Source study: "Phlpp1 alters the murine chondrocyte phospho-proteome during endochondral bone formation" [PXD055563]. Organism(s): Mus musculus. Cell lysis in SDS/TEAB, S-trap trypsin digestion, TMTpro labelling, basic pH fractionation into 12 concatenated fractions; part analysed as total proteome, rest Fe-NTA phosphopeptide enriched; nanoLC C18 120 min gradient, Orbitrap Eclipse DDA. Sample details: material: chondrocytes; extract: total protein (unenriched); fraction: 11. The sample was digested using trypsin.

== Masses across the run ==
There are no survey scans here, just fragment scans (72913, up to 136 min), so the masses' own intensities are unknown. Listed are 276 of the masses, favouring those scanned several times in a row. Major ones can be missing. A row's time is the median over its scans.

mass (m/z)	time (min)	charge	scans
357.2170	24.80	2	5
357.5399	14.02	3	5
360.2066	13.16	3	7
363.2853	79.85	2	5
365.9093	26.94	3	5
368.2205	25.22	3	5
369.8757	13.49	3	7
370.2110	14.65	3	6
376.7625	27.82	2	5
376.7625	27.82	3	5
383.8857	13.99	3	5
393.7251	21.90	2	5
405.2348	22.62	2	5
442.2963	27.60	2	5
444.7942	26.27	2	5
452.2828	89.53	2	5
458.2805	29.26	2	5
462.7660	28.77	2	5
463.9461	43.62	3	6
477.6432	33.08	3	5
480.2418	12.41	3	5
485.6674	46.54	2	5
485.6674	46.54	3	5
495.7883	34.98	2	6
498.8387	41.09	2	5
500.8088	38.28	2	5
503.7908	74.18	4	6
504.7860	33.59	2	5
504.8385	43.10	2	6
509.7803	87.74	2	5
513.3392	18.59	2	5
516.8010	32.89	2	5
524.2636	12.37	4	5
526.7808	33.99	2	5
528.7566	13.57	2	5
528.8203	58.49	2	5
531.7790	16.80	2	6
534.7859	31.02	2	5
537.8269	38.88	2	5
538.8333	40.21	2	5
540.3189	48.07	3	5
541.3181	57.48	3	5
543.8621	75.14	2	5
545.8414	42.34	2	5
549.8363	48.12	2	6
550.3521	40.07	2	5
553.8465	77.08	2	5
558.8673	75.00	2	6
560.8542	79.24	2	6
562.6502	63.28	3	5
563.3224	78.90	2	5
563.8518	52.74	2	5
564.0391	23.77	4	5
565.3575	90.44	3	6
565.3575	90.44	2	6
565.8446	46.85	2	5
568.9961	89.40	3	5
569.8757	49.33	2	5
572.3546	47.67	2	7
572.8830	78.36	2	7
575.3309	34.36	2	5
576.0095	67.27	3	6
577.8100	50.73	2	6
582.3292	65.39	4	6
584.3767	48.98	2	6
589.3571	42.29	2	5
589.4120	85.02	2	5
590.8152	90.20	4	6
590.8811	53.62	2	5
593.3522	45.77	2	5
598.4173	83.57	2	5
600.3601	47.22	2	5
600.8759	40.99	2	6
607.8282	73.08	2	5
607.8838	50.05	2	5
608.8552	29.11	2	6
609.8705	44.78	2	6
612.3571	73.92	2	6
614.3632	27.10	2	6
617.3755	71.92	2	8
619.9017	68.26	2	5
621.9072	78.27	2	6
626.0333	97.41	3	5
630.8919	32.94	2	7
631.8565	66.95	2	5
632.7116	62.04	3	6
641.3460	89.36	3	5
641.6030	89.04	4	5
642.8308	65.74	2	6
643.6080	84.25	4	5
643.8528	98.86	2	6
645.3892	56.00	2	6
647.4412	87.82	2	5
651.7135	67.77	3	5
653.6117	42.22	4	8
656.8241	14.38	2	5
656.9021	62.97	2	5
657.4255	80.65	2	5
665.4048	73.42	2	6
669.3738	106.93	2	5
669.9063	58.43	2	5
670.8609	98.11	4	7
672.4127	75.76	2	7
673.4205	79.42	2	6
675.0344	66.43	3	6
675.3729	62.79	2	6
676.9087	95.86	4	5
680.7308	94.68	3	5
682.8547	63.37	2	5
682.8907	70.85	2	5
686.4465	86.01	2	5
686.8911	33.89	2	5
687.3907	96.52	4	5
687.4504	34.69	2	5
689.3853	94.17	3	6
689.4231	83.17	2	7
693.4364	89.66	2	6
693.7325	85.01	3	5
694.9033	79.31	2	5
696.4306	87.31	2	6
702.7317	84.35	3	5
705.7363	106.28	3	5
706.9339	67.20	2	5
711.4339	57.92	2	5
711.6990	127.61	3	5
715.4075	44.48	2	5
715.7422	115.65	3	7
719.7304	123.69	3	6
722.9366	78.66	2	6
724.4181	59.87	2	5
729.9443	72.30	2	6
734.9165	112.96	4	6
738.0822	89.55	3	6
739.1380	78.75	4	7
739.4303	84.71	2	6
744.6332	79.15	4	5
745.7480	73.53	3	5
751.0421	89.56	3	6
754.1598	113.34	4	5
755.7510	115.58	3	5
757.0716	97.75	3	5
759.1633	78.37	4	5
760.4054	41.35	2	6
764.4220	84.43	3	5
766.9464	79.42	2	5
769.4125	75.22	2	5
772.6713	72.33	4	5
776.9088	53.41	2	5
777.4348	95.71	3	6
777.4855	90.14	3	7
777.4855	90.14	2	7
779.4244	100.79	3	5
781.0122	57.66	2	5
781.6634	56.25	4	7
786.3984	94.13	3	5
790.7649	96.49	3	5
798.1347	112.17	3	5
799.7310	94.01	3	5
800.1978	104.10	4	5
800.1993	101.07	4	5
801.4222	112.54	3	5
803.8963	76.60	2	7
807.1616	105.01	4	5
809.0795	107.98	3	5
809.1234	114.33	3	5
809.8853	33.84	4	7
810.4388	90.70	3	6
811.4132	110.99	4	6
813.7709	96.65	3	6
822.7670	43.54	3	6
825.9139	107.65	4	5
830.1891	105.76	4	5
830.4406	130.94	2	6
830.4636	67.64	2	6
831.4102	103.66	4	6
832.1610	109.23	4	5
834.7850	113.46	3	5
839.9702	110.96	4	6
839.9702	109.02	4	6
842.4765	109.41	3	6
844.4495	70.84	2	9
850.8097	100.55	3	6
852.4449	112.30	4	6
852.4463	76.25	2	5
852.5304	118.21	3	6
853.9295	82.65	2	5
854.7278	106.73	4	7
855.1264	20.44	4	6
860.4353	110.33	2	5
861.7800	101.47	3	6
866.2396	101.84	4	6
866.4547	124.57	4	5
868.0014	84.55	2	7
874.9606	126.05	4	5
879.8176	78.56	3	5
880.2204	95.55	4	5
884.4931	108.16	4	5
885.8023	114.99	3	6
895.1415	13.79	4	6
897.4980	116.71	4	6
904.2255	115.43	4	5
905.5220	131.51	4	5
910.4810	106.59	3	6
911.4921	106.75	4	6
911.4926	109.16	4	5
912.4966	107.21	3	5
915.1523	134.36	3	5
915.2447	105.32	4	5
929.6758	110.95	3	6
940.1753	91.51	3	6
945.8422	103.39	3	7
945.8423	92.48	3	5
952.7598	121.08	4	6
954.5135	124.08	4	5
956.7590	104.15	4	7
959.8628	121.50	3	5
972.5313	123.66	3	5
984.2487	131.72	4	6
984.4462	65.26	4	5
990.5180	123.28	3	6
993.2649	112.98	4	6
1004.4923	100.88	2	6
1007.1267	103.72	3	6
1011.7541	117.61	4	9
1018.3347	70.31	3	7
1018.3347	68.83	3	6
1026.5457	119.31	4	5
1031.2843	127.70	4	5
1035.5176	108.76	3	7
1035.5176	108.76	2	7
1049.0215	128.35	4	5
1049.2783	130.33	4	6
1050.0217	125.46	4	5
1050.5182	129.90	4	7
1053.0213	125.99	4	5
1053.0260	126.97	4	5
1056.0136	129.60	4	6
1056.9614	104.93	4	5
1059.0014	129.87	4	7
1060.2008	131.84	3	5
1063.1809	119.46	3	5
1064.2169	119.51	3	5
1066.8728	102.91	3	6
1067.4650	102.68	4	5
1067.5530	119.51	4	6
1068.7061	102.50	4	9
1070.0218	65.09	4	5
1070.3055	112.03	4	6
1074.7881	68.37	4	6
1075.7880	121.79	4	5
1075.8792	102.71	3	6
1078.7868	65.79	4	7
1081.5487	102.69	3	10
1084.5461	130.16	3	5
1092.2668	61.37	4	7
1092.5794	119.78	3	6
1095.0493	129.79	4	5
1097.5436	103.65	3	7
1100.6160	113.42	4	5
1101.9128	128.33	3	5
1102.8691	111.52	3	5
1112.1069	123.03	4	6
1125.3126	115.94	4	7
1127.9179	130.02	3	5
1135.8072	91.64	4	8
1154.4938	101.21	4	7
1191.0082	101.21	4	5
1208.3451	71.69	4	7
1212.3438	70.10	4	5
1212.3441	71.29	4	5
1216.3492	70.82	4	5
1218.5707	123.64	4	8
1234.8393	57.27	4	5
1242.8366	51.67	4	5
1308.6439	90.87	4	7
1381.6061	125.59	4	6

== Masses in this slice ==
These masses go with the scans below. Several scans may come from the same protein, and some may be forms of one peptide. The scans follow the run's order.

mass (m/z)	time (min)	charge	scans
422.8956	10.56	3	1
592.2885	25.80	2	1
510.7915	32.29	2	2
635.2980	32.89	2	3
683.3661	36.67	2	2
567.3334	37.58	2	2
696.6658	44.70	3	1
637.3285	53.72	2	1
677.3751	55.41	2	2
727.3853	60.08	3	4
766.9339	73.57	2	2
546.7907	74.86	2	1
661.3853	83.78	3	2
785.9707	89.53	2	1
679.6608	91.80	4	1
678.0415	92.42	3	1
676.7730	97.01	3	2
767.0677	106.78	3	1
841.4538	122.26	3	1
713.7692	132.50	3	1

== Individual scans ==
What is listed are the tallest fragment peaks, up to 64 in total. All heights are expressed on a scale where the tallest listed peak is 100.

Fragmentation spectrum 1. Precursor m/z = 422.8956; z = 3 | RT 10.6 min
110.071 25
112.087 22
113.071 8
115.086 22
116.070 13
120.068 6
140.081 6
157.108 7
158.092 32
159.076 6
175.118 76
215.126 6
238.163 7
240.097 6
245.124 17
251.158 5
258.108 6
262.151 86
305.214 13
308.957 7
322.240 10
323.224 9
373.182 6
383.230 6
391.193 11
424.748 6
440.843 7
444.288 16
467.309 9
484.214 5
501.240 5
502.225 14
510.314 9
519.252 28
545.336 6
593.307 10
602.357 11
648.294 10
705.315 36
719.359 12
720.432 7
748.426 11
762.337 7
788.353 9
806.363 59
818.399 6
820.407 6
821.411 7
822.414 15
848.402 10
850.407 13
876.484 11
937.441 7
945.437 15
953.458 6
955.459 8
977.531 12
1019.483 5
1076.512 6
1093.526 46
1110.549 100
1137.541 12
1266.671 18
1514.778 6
Annotated peaks: 175.118 y1 +R; 262.151 y2 +S; 391.193 y3 +E; 519.252 y4 +Q; 648.294 y5 +E; 705.315 y6 +G; 806.363 y7 +T; 748.426 b4; 876.484 b5 +Q; 157.108 y1-H2O; 158.092 y1-NH3; 245.124 y2-NH3; 373.182 y3-H2O; 501.240 y4-H2O; 502.225 y4-NH3; 788.353 y7-H2O; 545.336 b2-NH3; 602.357 b3-NH3; 720.432 a4; 1266.671 precursor; 159.076 internal TG; 240.097 internal EQ-H2O; 258.108 internal EQ; 112.087 imm. R-NH3; 305.214 whole tag
Leading candidate: [+304.2071]-RTGEQESR (prob. 0.99)

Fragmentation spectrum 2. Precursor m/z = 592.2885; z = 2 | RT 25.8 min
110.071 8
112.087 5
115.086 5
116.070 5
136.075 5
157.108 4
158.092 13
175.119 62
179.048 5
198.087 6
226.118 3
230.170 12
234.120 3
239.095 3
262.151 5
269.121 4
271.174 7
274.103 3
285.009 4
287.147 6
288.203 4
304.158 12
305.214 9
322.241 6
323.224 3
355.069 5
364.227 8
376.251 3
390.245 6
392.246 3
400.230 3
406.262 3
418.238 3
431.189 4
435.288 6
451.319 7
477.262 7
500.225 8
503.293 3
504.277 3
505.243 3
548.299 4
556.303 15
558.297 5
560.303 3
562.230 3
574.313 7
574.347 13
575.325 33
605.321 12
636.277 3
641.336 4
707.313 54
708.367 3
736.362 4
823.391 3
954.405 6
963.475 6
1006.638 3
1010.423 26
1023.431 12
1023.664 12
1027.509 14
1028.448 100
Annotated peaks: 175.119 y1 +R; 304.158 y2 +E; 636.277 y6; 707.313 y7 +A; 477.262 b2 +[+304.2071]-GD; 548.299 b3 +A; 605.321 b4 +G; 736.362 b5 +M; 823.391 b6 +S; 157.108 y1-H2O; 158.092 y1-NH3; 431.189 y4-NH3; 562.230 y5-NH3; 708.367 a5; 274.103 internal SGE; 112.087 imm. R-NH3; 305.214 whole tag
Leading candidate: [+304.2071]-GDAGMSGER (prob. 0.99)

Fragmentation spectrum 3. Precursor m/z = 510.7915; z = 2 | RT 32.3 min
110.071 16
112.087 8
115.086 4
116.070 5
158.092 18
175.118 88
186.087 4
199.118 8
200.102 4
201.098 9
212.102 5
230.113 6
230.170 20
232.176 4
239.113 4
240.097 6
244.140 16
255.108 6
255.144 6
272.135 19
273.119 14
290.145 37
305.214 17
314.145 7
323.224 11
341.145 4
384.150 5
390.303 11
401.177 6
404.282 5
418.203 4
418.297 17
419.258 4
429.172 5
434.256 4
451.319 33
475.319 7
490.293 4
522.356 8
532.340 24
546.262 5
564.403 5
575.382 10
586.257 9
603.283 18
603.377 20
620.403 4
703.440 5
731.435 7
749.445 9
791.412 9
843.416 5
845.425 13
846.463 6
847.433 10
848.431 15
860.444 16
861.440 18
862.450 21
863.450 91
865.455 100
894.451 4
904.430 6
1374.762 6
Annotated peaks: 175.118 y1 +R; 290.145 y2 +N[+0.9840]; 418.203 y3 +Q; 546.262 y5 +GA; 603.283 y6 +G; 418.297 b1 +[+304.2071]-I; 475.319 b2 +G; 532.340 b3 +G; 603.377 b4 +A; 731.435 b5 +Q; 846.463 b6 +N[+0.9840]; 158.092 y1-NH3; 272.135 y2-H2O; 273.119 y2-NH3; 401.177 y3-NH3; 586.257 y6-NH3; 390.303 a1; 575.382 a4; 703.440 a5; 186.087 internal GGA; 314.145 internal GGAQ; 112.087 imm. R-NH3; 305.214 whole tag
Leading candidate: [+304.2071]-IGGAQN[+0.9840]R (prob. 0.99)

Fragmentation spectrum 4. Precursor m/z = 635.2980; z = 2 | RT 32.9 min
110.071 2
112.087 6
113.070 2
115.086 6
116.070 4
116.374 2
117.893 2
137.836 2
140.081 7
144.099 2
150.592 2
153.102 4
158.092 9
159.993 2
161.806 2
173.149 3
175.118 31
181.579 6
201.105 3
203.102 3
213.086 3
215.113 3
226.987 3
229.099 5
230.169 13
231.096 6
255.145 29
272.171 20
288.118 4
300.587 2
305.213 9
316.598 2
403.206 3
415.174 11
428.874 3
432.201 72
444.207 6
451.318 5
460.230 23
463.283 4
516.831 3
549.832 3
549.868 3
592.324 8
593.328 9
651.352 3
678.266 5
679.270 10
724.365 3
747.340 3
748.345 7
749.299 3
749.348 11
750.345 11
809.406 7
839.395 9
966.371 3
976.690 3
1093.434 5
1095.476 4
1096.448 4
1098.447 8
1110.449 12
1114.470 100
Annotated peaks: 175.118 y1 +R; 272.171 y2 +P; 432.201 y3 +C[+57.0215]; 678.266 y5 +MD; 463.283 b2 +[+304.2071]-GT; 592.324 b3 +E; 1095.476 b7; 158.092 y1-NH3; 255.145 y2-NH3; 415.174 y3-NH3; 112.087 imm. R-NH3; 305.213 whole tag
Leading candidate: [+304.2071]-GTEMDC[+57.0215]PR (prob. 0.90)

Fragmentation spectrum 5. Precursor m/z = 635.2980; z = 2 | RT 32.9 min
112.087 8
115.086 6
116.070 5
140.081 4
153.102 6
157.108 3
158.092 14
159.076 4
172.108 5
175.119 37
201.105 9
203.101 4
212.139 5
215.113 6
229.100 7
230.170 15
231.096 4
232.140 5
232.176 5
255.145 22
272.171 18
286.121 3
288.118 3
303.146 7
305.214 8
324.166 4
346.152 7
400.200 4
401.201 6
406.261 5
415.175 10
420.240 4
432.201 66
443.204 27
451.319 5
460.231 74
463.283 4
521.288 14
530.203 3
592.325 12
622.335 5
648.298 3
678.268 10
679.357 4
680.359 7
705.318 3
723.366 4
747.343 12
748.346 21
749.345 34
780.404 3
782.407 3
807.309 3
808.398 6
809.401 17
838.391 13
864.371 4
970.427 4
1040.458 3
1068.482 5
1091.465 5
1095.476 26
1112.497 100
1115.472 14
The same precursor as scan 4 and at about the same time. The peaks in common include scan 4's b2, b3, b7, y1, y2, y3 and y5.
Annotated peaks: 175.119 y1 +R; 272.171 y2 +P; 432.201 y3 +C[+57.0215]; 678.268 y5 +MD; 807.309 y6 +E; 463.283 b2 +[+304.2071]-GT; 592.325 b3 +E; 723.366 b4 +M; 838.391 b5 +D; 1095.476 b7 +C[+57.0215]P; 157.108 y1-H2O; 158.092 y1-NH3; 255.145 y2-NH3; 415.175 y3-NH3; 530.203 y4-NH3; 112.087 imm. R-NH3; 305.214 whole tag
Leading candidate: [+304.2071]-GTEMDC[+57.0215]PR (prob. 0.98)
Probable co-eluting peptide: [+304.2071]-TDTGEPMGR, 2+, precursor 634.32. Ions: 232.140 y2; 460.231 y4; 521.288 b2; 622.335 b3; 679.357 b4; 747.343 y7; 808.398 b5

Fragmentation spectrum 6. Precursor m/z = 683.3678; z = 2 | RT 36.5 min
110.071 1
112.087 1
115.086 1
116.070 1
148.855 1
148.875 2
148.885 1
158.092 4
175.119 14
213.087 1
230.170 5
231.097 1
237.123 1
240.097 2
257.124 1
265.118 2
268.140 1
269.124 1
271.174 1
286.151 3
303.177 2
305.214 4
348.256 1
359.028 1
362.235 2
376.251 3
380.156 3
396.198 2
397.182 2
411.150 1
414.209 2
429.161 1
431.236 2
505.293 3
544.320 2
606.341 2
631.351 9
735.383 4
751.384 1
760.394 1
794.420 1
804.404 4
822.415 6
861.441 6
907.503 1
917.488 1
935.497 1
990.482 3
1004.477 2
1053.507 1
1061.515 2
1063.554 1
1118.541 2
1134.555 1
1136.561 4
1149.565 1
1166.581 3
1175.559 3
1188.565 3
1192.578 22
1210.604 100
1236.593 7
Annotated peaks: 175.119 y1 +R; 303.177 y2 +Q; 431.236 y3 +Q; 544.320 y4 +L; 631.351 y5 +S; 760.394 y6 +E; 861.441 y7 +T; 990.482 y8 +E; 376.251 b1 +[+304.2071]-A; 505.293 b2 +E; 606.341 b3 +T; 735.383 b4 +E; 822.415 b5 +S; 935.497 b6 +L; 1063.554 b7 +Q; 158.092 y1-NH3; 286.151 y2-NH3; 414.209 y3-NH3; 804.404 b5-H2O; 917.488 b6-H2O; 348.256 a1; 794.420 a5; 907.503 a6; 112.087 imm. R-NH3; 305.214 whole tag
Leading candidate: [+304.2071]-AETESLQQR (prob. 0.99)

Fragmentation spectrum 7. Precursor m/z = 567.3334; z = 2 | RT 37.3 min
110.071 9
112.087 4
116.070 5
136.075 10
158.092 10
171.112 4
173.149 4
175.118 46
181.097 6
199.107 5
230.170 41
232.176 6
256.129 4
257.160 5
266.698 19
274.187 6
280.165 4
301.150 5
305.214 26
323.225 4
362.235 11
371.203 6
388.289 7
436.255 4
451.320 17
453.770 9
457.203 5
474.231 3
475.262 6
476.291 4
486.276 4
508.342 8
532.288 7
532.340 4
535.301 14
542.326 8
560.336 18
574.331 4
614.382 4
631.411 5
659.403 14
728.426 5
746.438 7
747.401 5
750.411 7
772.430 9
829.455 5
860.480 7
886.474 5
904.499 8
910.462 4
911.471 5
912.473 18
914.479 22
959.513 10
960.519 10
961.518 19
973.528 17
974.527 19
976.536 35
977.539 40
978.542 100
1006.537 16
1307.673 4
Annotated peaks: 175.118 y1 +R; 274.187 y2 +V; 475.262 y4 +SN; 574.331 y5 +V; 772.430 y7 +PT; 362.235 b1 +[+304.2071]-G; 560.336 b3 +PT; 659.403 b4 +V; 746.438 b5 +S; 860.480 b6 +N; 158.092 y1-NH3; 257.160 y2-NH3; 371.203 y3-NH3; 542.326 b3-H2O; 728.426 b5-H2O; 532.340 a3; 631.411 a4; 301.150 internal VSN; 112.087 imm. R-NH3; 305.214 whole tag
Leading candidate: [+304.2071]-GPTVSNVR (prob. 0.99)

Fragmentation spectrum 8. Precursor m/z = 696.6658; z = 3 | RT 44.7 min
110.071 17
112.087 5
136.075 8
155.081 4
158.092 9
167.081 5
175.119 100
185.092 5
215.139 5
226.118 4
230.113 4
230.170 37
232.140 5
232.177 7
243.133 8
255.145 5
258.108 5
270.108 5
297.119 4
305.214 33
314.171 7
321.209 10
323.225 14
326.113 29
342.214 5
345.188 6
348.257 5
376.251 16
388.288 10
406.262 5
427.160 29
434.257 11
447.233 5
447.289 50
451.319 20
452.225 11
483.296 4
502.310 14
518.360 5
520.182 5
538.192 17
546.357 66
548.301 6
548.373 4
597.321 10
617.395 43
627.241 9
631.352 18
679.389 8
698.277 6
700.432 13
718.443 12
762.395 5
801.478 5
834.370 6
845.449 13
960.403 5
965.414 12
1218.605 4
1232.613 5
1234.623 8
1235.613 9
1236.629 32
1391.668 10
Annotated peaks: 175.119 y1 +R; 326.113 y2 +C[+47.9847]; 427.160 y3 +T; 627.241 y5 +AE; 698.277 y6 +A; 376.251 b1 +[+304.2071]-A; 447.289 b2 +A; 546.357 b3 +V; 617.395 b4 +A; 718.443 b5 +T; 158.092 y1-NH3; 538.192 y4-H2O; 700.432 b5-H2O; 801.478 b6-H2O; 348.257 a1; 518.360 a3; 230.113 internal TQ; 258.108 internal EQ; 112.087 imm. R-NH3; 305.214 whole tag
Leading candidate: [+304.2071]-AAVATTQGEQEAAETC[+47.9847]R (prob. 0.90)

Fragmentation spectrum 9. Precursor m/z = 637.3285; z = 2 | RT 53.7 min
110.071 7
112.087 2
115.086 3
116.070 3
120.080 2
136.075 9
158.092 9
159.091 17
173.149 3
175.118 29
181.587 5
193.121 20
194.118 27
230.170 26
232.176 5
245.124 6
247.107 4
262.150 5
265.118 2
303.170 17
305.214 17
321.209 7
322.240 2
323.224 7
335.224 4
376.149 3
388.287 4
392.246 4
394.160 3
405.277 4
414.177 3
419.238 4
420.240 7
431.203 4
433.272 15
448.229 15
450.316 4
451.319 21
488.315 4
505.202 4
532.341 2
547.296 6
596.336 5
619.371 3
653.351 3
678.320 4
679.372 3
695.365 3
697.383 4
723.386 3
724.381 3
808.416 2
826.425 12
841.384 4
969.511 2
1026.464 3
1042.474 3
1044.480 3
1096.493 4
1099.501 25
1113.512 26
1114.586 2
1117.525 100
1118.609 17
Annotated peaks: 175.118 y1 +R; 262.150 y2 +S; 448.229 y3 +W; 678.320 y5 +TE; 841.384 y6 +Y; 433.272 b1 +[+304.2071]-Q; 596.336 b2 +Y; 697.383 b3 +T; 826.425 b4 +E; 158.092 y1-NH3; 245.124 y2-NH3; 431.203 y3-NH3; 679.372 b3-H2O; 808.416 b4-H2O; 405.277 a1; 376.149 internal YTE-H2O; 394.160 internal YTE; 112.087 imm. R-NH3; 136.075 imm. Y; 159.091 imm. W; 305.214 whole tag
Leading candidate: [+304.2071]-QYTEWSR (prob. 0.99)

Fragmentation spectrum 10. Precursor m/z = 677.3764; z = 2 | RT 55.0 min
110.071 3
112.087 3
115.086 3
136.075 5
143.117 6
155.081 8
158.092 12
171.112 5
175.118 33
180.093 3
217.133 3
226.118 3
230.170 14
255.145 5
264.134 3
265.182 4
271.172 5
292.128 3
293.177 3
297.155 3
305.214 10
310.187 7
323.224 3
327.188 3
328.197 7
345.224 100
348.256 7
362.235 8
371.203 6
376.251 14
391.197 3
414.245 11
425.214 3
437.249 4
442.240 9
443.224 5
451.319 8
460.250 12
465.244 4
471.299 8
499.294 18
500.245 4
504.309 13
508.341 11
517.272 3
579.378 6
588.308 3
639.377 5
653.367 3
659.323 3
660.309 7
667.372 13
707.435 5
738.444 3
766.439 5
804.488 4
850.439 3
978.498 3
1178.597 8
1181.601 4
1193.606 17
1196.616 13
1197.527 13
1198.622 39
Annotated peaks: 175.118 y1 +R; 345.224 y3 +GL; 460.250 y4 +N[+0.9840]; 517.272 y5 +G; 588.308 y6 +A; 850.439 y8 +YV; 978.498 y9 +Q; 376.251 b1 +[+304.2071]-A; 504.309 b2 +Q; 667.372 b3 +Y; 766.439 b4 +V; 158.092 y1-NH3; 271.172 y2-NH3; 328.197 y3-NH3; 442.240 y4-H2O; 443.224 y4-NH3; 500.245 y5-NH3; 348.256 a1; 639.377 a3; 738.444 a4; 143.117 internal VA-CO; 171.112 internal VA; 264.134 internal QY-CO; 292.128 internal QY; 391.197 internal QYV; 112.087 imm. R-NH3; 136.075 imm. Y; 305.214 whole tag
Leading candidate: [+304.2071]-AQYVAGN[+0.9840]GLR (prob. 0.99)

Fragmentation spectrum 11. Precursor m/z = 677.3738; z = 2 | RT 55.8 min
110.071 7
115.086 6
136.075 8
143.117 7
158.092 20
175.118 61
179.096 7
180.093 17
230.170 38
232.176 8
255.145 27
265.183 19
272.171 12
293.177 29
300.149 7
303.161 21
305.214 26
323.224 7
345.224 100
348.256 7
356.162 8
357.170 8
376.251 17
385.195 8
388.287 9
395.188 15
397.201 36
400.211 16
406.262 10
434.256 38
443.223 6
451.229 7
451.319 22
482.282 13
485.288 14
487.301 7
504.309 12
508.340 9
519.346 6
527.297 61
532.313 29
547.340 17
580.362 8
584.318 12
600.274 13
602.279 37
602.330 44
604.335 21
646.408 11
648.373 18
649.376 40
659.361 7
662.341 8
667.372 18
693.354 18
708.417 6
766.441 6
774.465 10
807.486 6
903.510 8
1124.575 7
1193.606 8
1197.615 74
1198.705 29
Same precursor as scan 10. Shared peaks include scan 10's b1, b2, b3, b4, y1 and y3.
Annotated peaks: 175.118 y1 +R; 345.224 y3 +GL; 376.251 b1 +[+304.2071]-A; 504.309 b2 +Q; 667.372 b3 +Y; 766.441 b4 +V; 158.092 y1-NH3; 443.223 y4-NH3; 348.256 a1; 136.075 imm. Y; 305.214 whole tag
Leading candidate: [+304.2071]-AQYVAGN[+0.9840]GLR (prob. 0.98)

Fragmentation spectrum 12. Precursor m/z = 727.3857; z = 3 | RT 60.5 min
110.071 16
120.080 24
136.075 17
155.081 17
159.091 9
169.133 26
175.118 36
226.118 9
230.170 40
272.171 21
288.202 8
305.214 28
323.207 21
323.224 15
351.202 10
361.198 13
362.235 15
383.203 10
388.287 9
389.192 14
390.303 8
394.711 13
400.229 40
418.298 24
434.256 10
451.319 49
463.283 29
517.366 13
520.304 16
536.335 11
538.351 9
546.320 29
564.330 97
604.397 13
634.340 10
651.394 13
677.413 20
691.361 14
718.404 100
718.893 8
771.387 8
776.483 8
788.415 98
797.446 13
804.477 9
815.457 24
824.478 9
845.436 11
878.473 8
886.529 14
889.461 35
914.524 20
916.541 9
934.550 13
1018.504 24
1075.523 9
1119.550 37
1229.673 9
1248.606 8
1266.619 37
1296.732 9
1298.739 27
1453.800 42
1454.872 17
Annotated peaks: 175.118 y1 +R; 400.229 y3 +PQ; 634.340 y5 +PH; 691.361 y6 +G; 788.415 y7 +P; 394.711 y7++; 889.461 y8 +T; 1018.504 y9 +E; 1119.550 y10 +T; 1266.619 y11 +F; 362.235 b1 +[+304.2071]-G; 463.283 b2 +T; 564.330 b3 +T; 718.404 b5 +PG; 815.457 b6 +P; 914.524 b7 +V; 383.203 y3-NH3; 771.387 y7-NH3; 1248.606 y11-H2O; 546.320 b3-H2O; 797.446 b6-H2O; 536.335 a3; 886.529 a7; 155.081 internal PG; 226.118 internal PQ; 351.202 internal PGPV; 389.192 internal PGPH; 110.071 imm. H; 120.080 imm. F; 305.214 whole tag
Leading candidate: [+304.2071]-GTTPGPVFTETPGPHPQR (prob. 0.99)

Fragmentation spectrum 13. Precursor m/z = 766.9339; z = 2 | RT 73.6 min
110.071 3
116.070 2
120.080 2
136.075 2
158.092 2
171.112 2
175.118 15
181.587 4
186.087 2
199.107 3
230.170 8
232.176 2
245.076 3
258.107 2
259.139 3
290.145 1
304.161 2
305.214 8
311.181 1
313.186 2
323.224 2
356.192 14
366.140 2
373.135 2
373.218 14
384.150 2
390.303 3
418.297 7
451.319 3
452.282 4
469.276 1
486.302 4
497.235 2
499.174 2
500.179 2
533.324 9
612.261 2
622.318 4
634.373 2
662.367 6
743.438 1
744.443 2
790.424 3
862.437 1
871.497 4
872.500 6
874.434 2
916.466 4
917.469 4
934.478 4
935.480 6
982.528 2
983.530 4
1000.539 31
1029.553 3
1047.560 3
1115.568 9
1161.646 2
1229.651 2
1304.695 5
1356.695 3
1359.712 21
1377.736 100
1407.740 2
Annotated peaks: 175.118 y1 +R; 373.218 y3 +PT; 486.302 y4 +I; 743.438 y7 +GSI; 871.497 y8 +Q; 1000.539 y9 +E; 1115.568 y10 +D; 418.297 b1 +[+304.2071]-L; 533.324 b2 +D; 662.367 b3 +E; 790.424 b4 +Q; 934.478 b6 +GS; 1047.560 b7 +I; 158.092 y1-NH3; 259.139 y2-NH3; 356.192 y3-NH3; 469.276 y4-NH3; 982.528 y9-H2O; 916.466 b6-H2O; 1029.553 b7-H2O; 390.303 a1; 634.373 a3; 171.112 internal PT-CO; 186.087 internal QG; 199.107 internal PT; 245.076 internal DE; 258.107 internal EQ; 373.135 internal DEQ; 305.214 whole tag; 917.469 b6-H2O 13C
Leading candidate: [+304.2071]-LDEQGSIIPTR (prob. 0.99)

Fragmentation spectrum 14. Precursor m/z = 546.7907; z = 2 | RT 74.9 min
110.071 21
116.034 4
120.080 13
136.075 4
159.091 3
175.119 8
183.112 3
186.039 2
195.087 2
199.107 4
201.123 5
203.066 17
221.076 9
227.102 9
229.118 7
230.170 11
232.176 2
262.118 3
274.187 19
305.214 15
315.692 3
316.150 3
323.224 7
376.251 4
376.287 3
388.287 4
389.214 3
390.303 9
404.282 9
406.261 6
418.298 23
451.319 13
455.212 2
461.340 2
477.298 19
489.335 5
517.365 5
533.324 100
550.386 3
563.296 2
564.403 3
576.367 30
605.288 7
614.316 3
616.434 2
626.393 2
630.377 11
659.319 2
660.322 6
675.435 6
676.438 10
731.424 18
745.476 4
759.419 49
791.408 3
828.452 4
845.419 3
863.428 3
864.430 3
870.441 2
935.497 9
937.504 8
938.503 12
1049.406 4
Annotated peaks: 221.076 y2 +DS; 418.298 b1 +[+304.2071]-L; 533.324 b2 +D; 630.377 b3 +P; 759.419 b4 +E; 203.066 y2-H2O; 316.150 y3-H2O; 390.303 a1; 731.424 a4; 455.212 internal DPEL; 305.214 whole tag
Leading candidate: [+304.2071]-LDPELDS (prob. 0.90)
Probable co-eluting peptide: [+304.2071]-TAVVVGTVTDDVR, 3+, precursor 545.98. Ions: 175.119 y1; 274.187 y2; 389.214 y3; 477.298 b2; 576.367 b3; 605.288 y5; 675.435 b4

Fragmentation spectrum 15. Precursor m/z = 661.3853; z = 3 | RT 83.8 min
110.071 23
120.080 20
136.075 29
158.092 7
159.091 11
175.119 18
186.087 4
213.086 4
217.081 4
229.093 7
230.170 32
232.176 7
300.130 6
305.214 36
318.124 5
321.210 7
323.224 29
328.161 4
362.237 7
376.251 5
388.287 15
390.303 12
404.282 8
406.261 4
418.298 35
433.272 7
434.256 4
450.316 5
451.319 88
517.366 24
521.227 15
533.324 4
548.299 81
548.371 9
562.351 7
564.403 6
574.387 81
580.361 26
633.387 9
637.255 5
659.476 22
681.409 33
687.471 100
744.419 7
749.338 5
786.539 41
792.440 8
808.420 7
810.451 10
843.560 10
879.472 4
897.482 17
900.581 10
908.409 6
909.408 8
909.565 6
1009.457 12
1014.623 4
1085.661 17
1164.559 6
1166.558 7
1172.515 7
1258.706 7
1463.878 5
Annotated peaks: 451.319 y1 +K[+304.2071]; 580.361 y2 +E; 681.409 y3 +T; 810.451 y4 +E; 897.482 y5 +S; 418.298 b1 +[+304.2071]-L; 517.366 b2 +V; 574.387 b3 +G; 687.471 b4 +I; 786.539 b5 +V; 843.560 b6 +G; 900.581 b7 +G; 1014.623 b8 +N; 1085.661 b9 +A; 562.351 y2-H2O; 792.440 y4-H2O; 879.472 y5-H2O; 390.303 a1; 659.476 a4; 158.092 internal NA-CO; 186.087 internal NA; 217.081 internal SE; 229.093 internal GGN; 300.130 internal GGNA; 328.161 internal VGGN; 305.214 whole tag
Leading candidate: [+304.2071]-LVGIVGGNASETEK[+304.2071] (prob. 0.99)

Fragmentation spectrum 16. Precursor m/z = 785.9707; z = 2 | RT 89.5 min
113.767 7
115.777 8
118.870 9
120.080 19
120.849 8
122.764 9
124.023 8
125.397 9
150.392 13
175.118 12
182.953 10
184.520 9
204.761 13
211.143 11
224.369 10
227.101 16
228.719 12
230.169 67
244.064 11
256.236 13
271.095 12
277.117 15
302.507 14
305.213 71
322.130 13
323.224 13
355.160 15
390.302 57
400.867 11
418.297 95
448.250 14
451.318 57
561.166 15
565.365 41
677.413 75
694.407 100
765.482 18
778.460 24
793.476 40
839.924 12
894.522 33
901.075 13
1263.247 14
Annotated peaks: 451.318 y1 +K[+304.2071]; 677.413 y3 +PE; 778.460 y4 +T; 418.297 b1 +[+304.2071]-L; 565.365 b2 +F; 694.407 b3 +E; 793.476 b4 +V; 894.522 b5 +T; 390.302 a1; 765.482 a4; 227.101 internal PE; 277.117 internal FE; 120.080 imm. F; 305.213 whole tag
Leading candidate: [+304.2071]-LFEVTPEK[+304.2071] (prob. 0.99)

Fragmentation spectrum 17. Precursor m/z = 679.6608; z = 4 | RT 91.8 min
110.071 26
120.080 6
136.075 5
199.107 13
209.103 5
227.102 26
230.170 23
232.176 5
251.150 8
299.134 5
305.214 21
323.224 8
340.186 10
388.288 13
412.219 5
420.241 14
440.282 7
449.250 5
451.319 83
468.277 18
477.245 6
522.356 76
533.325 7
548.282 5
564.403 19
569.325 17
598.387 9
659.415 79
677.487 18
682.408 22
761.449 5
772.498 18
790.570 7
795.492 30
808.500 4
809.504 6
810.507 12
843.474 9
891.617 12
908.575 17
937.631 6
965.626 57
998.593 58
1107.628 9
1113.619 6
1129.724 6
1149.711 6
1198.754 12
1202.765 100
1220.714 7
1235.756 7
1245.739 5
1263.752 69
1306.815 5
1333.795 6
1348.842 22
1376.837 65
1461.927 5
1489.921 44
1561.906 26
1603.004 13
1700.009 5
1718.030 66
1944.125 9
Annotated peaks: 451.319 y1 +K[+304.2071]; 522.356 y2 +A; 659.415 y3 +H; 772.498 y4 +L; 998.593 y6 +PE; 1113.619 y7 +D; 420.241 b1 +[+304.2071]-D; 533.325 b2 +L; 965.626 b3 +K[+304.2071]; 1149.711 b5 +PS; 1263.752 b6 +N; 1376.837 b7 +I; 1489.921 b8 +L; 1603.004 b9 +L; 1718.030 b10 +D; 1944.125 b12 +PE; 1245.739 b6-H2O; 1700.009 b10-H2O; 937.631 a3; 1235.756 a6; 1348.842 a7; 1461.927 a8; 199.107 internal PE-CO; 209.103 internal HA; 227.102 internal PE; 251.150 internal LH; 299.134 internal PSN; 340.186 internal PEL; 412.219 internal PSNI; 477.245 internal PELH; 548.282 internal PELHA; 110.071 imm. H; 305.214 whole tag
Leading candidate: [+304.2071]-DLK[+304.2071]PSNILLDPELHAK[+304.2071] (prob. 0.99)

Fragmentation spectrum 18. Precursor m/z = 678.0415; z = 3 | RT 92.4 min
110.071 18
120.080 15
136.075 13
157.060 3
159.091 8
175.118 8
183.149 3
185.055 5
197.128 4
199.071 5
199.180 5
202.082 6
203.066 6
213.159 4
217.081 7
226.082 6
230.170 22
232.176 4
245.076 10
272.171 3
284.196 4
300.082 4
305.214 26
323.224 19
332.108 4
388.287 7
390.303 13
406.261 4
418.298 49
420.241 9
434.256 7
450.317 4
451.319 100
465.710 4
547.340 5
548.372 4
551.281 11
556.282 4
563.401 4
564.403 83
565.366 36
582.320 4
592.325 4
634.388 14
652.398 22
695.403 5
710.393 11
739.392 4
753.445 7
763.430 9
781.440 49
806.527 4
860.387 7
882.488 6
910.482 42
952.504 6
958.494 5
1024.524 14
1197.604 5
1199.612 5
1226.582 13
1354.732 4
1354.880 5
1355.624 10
Annotated peaks: 451.319 y1 +K[+304.2071]; 564.403 y2 +I; 806.527 y4 +EI; 418.298 b1 +[+304.2071]-I; 565.366 b2 +F; 652.398 b3 +S; 781.440 b4 +E; 910.482 b5 +E; 1024.524 b6 +N; 1226.582 b8 +SD; 1355.624 b9 +E; 634.388 b3-H2O; 763.430 b4-H2O; 390.303 a1; 753.445 a4; 882.488 a5; 185.055 internal SD-H2O; 199.071 internal SE-H2O; 202.082 internal NS; 203.066 internal SD; 217.081 internal SE; 245.076 internal DE; 332.108 internal SDE; 120.080 imm. F; 305.214 whole tag
Leading candidate: [+304.2071]-IFSEENSDEIIK[+304.2071] (prob. 0.99)

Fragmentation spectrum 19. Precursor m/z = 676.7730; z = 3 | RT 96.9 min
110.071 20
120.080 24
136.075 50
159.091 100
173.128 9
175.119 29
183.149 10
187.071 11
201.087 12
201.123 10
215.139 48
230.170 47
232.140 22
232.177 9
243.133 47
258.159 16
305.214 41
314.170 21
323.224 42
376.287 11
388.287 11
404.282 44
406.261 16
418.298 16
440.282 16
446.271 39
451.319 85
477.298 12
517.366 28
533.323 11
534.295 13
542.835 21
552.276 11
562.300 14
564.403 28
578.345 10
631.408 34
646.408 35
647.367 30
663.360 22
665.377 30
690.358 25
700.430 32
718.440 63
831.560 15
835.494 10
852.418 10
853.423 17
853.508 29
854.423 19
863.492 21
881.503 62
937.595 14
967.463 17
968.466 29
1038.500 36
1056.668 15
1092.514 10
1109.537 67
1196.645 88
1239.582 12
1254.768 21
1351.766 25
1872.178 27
Annotated peaks: 451.319 y1 +K[+304.2071]; 564.403 y2 +L; 831.560 y5 +GPI; 937.595 b3 +[+304.2071]-K[+304.2071]EA; 542.835 b4++ +F; 1254.768 b6 +LG; 120.080 imm. F; 305.214 whole tag
Leading candidate: [+304.2071]-K[+304.2071]EAFLGPILK[+304.2071] (prob. 0.90)

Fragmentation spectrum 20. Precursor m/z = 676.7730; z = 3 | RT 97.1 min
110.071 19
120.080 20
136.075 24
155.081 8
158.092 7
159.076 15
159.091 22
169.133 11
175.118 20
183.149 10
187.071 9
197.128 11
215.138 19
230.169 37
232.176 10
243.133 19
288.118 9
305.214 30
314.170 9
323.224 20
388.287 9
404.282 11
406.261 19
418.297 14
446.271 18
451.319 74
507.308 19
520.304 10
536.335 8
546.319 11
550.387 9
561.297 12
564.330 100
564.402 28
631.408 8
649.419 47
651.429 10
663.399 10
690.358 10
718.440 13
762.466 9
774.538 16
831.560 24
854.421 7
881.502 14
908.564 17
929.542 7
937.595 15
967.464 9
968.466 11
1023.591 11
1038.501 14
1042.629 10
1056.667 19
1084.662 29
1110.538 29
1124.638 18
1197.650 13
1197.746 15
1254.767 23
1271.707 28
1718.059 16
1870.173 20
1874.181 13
The same precursor as scan 19 and at about the same time. Shared peaks include that scan's b3, b6, y1, y2 and y5.
Annotated peaks: 451.319 y1 +K[+304.2071]; 564.402 y2 +L; 774.538 y4 +PI; 831.560 y5 +G; 937.595 b3 +[+304.2071]-K[+304.2071]EA; 1084.662 b4 +F; 1197.746 b5 +L; 1254.767 b6 +G; 1056.667 a4; 120.080 imm. F; 305.214 whole tag
Leading candidate: [+304.2071]-K[+304.2071]EAFLGPILK[+304.2071] (prob. 0.99)

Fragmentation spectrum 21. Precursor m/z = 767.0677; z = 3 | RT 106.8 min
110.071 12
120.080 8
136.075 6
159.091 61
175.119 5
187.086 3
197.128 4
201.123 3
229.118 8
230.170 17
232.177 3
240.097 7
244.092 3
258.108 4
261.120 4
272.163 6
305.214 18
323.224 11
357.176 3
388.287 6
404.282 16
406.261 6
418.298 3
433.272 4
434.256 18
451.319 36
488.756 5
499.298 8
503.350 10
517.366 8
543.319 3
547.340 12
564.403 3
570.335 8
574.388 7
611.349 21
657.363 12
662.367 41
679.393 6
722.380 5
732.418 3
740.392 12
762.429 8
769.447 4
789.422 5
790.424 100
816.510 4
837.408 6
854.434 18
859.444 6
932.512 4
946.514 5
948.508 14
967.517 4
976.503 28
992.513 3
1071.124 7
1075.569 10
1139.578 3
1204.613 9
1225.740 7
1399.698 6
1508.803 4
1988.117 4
Annotated peaks: 451.319 y1 +K[+304.2071]; 611.349 y2 +C[+57.0215]; 740.392 y3 +E; 854.434 y4 +N; 967.517 y5 +L; 434.256 b1 +[+304.2071]-E; 547.340 b2 +L; 662.367 b3 +D; 790.424 b4 +Q; 976.503 b5 +W; 1075.569 b6 +V; 1204.613 b7 +E; 722.380 y3-H2O; 837.408 y4-NH3; 406.261 a1; 762.429 a4; 948.508 a5; 201.123 internal LD-CO; 229.118 internal LD; 240.097 internal EQ-H2O; 244.092 internal DQ; 258.108 internal EQ; 357.176 internal LDQ; 159.091 imm. W; 305.214 whole tag
Leading candidate: [+304.2071]-ELDQWVEQLNEC[+57.0215]K[+304.2071] (prob. 0.99)

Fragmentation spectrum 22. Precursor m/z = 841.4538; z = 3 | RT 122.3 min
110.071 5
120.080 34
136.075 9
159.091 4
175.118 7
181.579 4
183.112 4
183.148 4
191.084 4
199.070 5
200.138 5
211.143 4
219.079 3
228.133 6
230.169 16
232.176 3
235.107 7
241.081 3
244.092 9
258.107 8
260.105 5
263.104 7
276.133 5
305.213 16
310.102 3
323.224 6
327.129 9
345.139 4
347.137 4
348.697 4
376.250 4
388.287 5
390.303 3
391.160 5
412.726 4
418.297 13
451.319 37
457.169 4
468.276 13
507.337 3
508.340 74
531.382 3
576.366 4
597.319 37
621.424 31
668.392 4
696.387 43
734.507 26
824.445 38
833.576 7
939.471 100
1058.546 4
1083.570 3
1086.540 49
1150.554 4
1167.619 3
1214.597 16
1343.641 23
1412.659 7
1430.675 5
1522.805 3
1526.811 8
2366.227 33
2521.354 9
Annotated peaks: 451.319 y1 +K[+304.2071]; 508.340 y2 +G; 621.424 y3 +L; 734.507 y4 +L; 833.576 y5 +V; 468.276 b1 +[+304.2071]-Y; 597.319 b2 +E; 696.387 b3 +V; 824.445 b4 +Q; 939.471 b5 +D; 1086.540 b6 +F; 1214.597 b7 +Q; 1343.641 b8 +E; 1430.675 b9 +S; 1412.659 b9-H2O; 668.392 a3; 1058.546 a6; 191.084 internal SM-CO; 200.138 internal VQ-CO; 219.079 internal SM; 228.133 internal VQ; 235.107 internal DF-CO; 244.092 internal QD; 258.107 internal QE; 260.105 internal MQ; 263.104 internal DF; 276.133 internal FQ; 327.129 internal QES-H2O; 345.139 internal QES; 347.137 internal SMQ; 391.160 internal QDF; 120.080 imm. F; 136.075 imm. Y; 305.213 whole tag
Leading candidate: [+304.2071]-YEVQDFQESMQVLLGK[+304.2071] (prob. 0.99)

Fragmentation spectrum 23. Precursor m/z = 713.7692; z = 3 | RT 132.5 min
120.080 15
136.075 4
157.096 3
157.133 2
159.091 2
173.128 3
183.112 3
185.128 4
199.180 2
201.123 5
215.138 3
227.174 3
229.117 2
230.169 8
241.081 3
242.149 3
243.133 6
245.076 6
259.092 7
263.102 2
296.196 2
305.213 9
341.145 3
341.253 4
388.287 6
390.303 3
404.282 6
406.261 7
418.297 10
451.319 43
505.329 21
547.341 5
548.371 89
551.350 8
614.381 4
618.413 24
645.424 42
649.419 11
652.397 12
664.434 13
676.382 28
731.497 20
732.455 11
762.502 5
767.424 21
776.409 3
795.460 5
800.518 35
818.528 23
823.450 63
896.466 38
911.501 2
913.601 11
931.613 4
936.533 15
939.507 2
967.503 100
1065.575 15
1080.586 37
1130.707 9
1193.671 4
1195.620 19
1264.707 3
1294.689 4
Annotated peaks: 451.319 y1 +K[+304.2071]; 548.371 y2 +P; 649.419 y3 +T; 762.502 y4 +L; 406.261 b1 +[+304.2071]-T; 505.329 b2 +V; 652.397 b3 +F; 767.424 b4 +D; 896.466 b5 +E; 967.503 b6 +A; 1080.586 b7 +I; 1193.671 b8 +I; 1264.707 b9 +A; 939.507 a6; 157.133 internal AI-CO; 185.128 internal AI; 199.180 internal II-CO; 215.138 internal LT; 227.174 internal II; 245.076 internal DE; 263.102 internal FD; 120.080 imm. F; 305.213 whole tag
Leading candidate: [+304.2071]-TVFDEAIIAILTPK[+304.2071] (prob. 0.99)

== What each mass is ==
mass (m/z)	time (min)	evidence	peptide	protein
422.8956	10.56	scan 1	[+304.2071]-RTGEQESR	Akap9
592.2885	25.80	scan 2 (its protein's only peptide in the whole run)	[+304.2071]-GDAGMSGER	Col4a2 (rests on one peptide)
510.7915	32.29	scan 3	[+304.2071]-IGGAQN[+0.9840]R	Mif
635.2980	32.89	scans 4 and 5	[+304.2071]-GTEMDC[+57.0215]PR	Ripk3
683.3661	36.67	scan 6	[+304.2071]-AETESLQQR	a variant or close relative of Akap9
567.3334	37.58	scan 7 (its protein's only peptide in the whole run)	[+304.2071]-GPTVSNVR	Rpf2 (rests on one peptide)
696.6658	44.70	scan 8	[+304.2071]-AAVATTQGEQEAAETC[+47.9847]R	Noc2l
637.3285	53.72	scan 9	[+304.2071]-QYTEWSR	Utp4
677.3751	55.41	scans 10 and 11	[+304.2071]-AQYVAGN[+0.9840]GLR	Anapc4
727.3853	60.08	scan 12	[+304.2071]-GTTPGPVFTETPGPHPQR	Ripk3
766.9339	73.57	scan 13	[+304.2071]-LDEQGSIIPTR	Anapc4
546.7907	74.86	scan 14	[+304.2071]-LDPELDS	Anapc4
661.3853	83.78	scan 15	[+304.2071]-LVGIVGGNASETEK[+304.2071]	Akap9
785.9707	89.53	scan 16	[+304.2071]-LFEVTPEK[+304.2071]	Utp4
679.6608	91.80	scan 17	[+304.2071]-DLK[+304.2071]PSNILLDPELHAK[+304.2071]	Ripk3
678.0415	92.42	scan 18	[+304.2071]-IFSEENSDEIIK[+304.2071]	Anapc4
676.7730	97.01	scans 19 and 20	[+304.2071]-K[+304.2071]EAFLGPILK[+304.2071]	Noc2l
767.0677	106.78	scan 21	[+304.2071]-ELDQWVEQLNEC[+57.0215]K[+304.2071]	Ppp2cb
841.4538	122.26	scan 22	[+304.2071]-YEVQDFQESMQVLLGK[+304.2071]	Akap9
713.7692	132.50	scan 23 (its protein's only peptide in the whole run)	[+304.2071]-TVFDEAIIAILTPK[+304.2071]	Rhoq (rests on one peptide)

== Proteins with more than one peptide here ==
- Scans 1, 6, 15 and 22: 4 peptides of A-kinase anchor protein 9 (Akap9, Q70FJ1) or of its close relatives.
- Scans 4, 5, 12 and 17: 3 peptides of Receptor-interacting serine/threonine-protein kinase 3 (Ripk3, Q9QZL0). These scans cover residues 143-158, 329-336 and 397-414 of its 486 residues.
- Scans 8, 19 and 20: 2 peptides of Nucleolar complex protein 2 homolog (Noc2l, Q9WV70). These scans cover residues 180-196 and 326-335 of its 747 residues.
- Scans 9 and 16: 2 peptides of U3 small nucleolar RNA-associated protein 4 homolog (Utp4, Q8R2N2). These scans cover residues 127-134 and 559-565 of its 686 residues.
- Scans 10, 11, 13, 14 and 18: 4 peptides of Anaphase-promoting complex subunit 4 (Anapc4, Q91W96). These scans cover residues 155-166, 693-703, 719-728 and 801-807 of its 807 residues.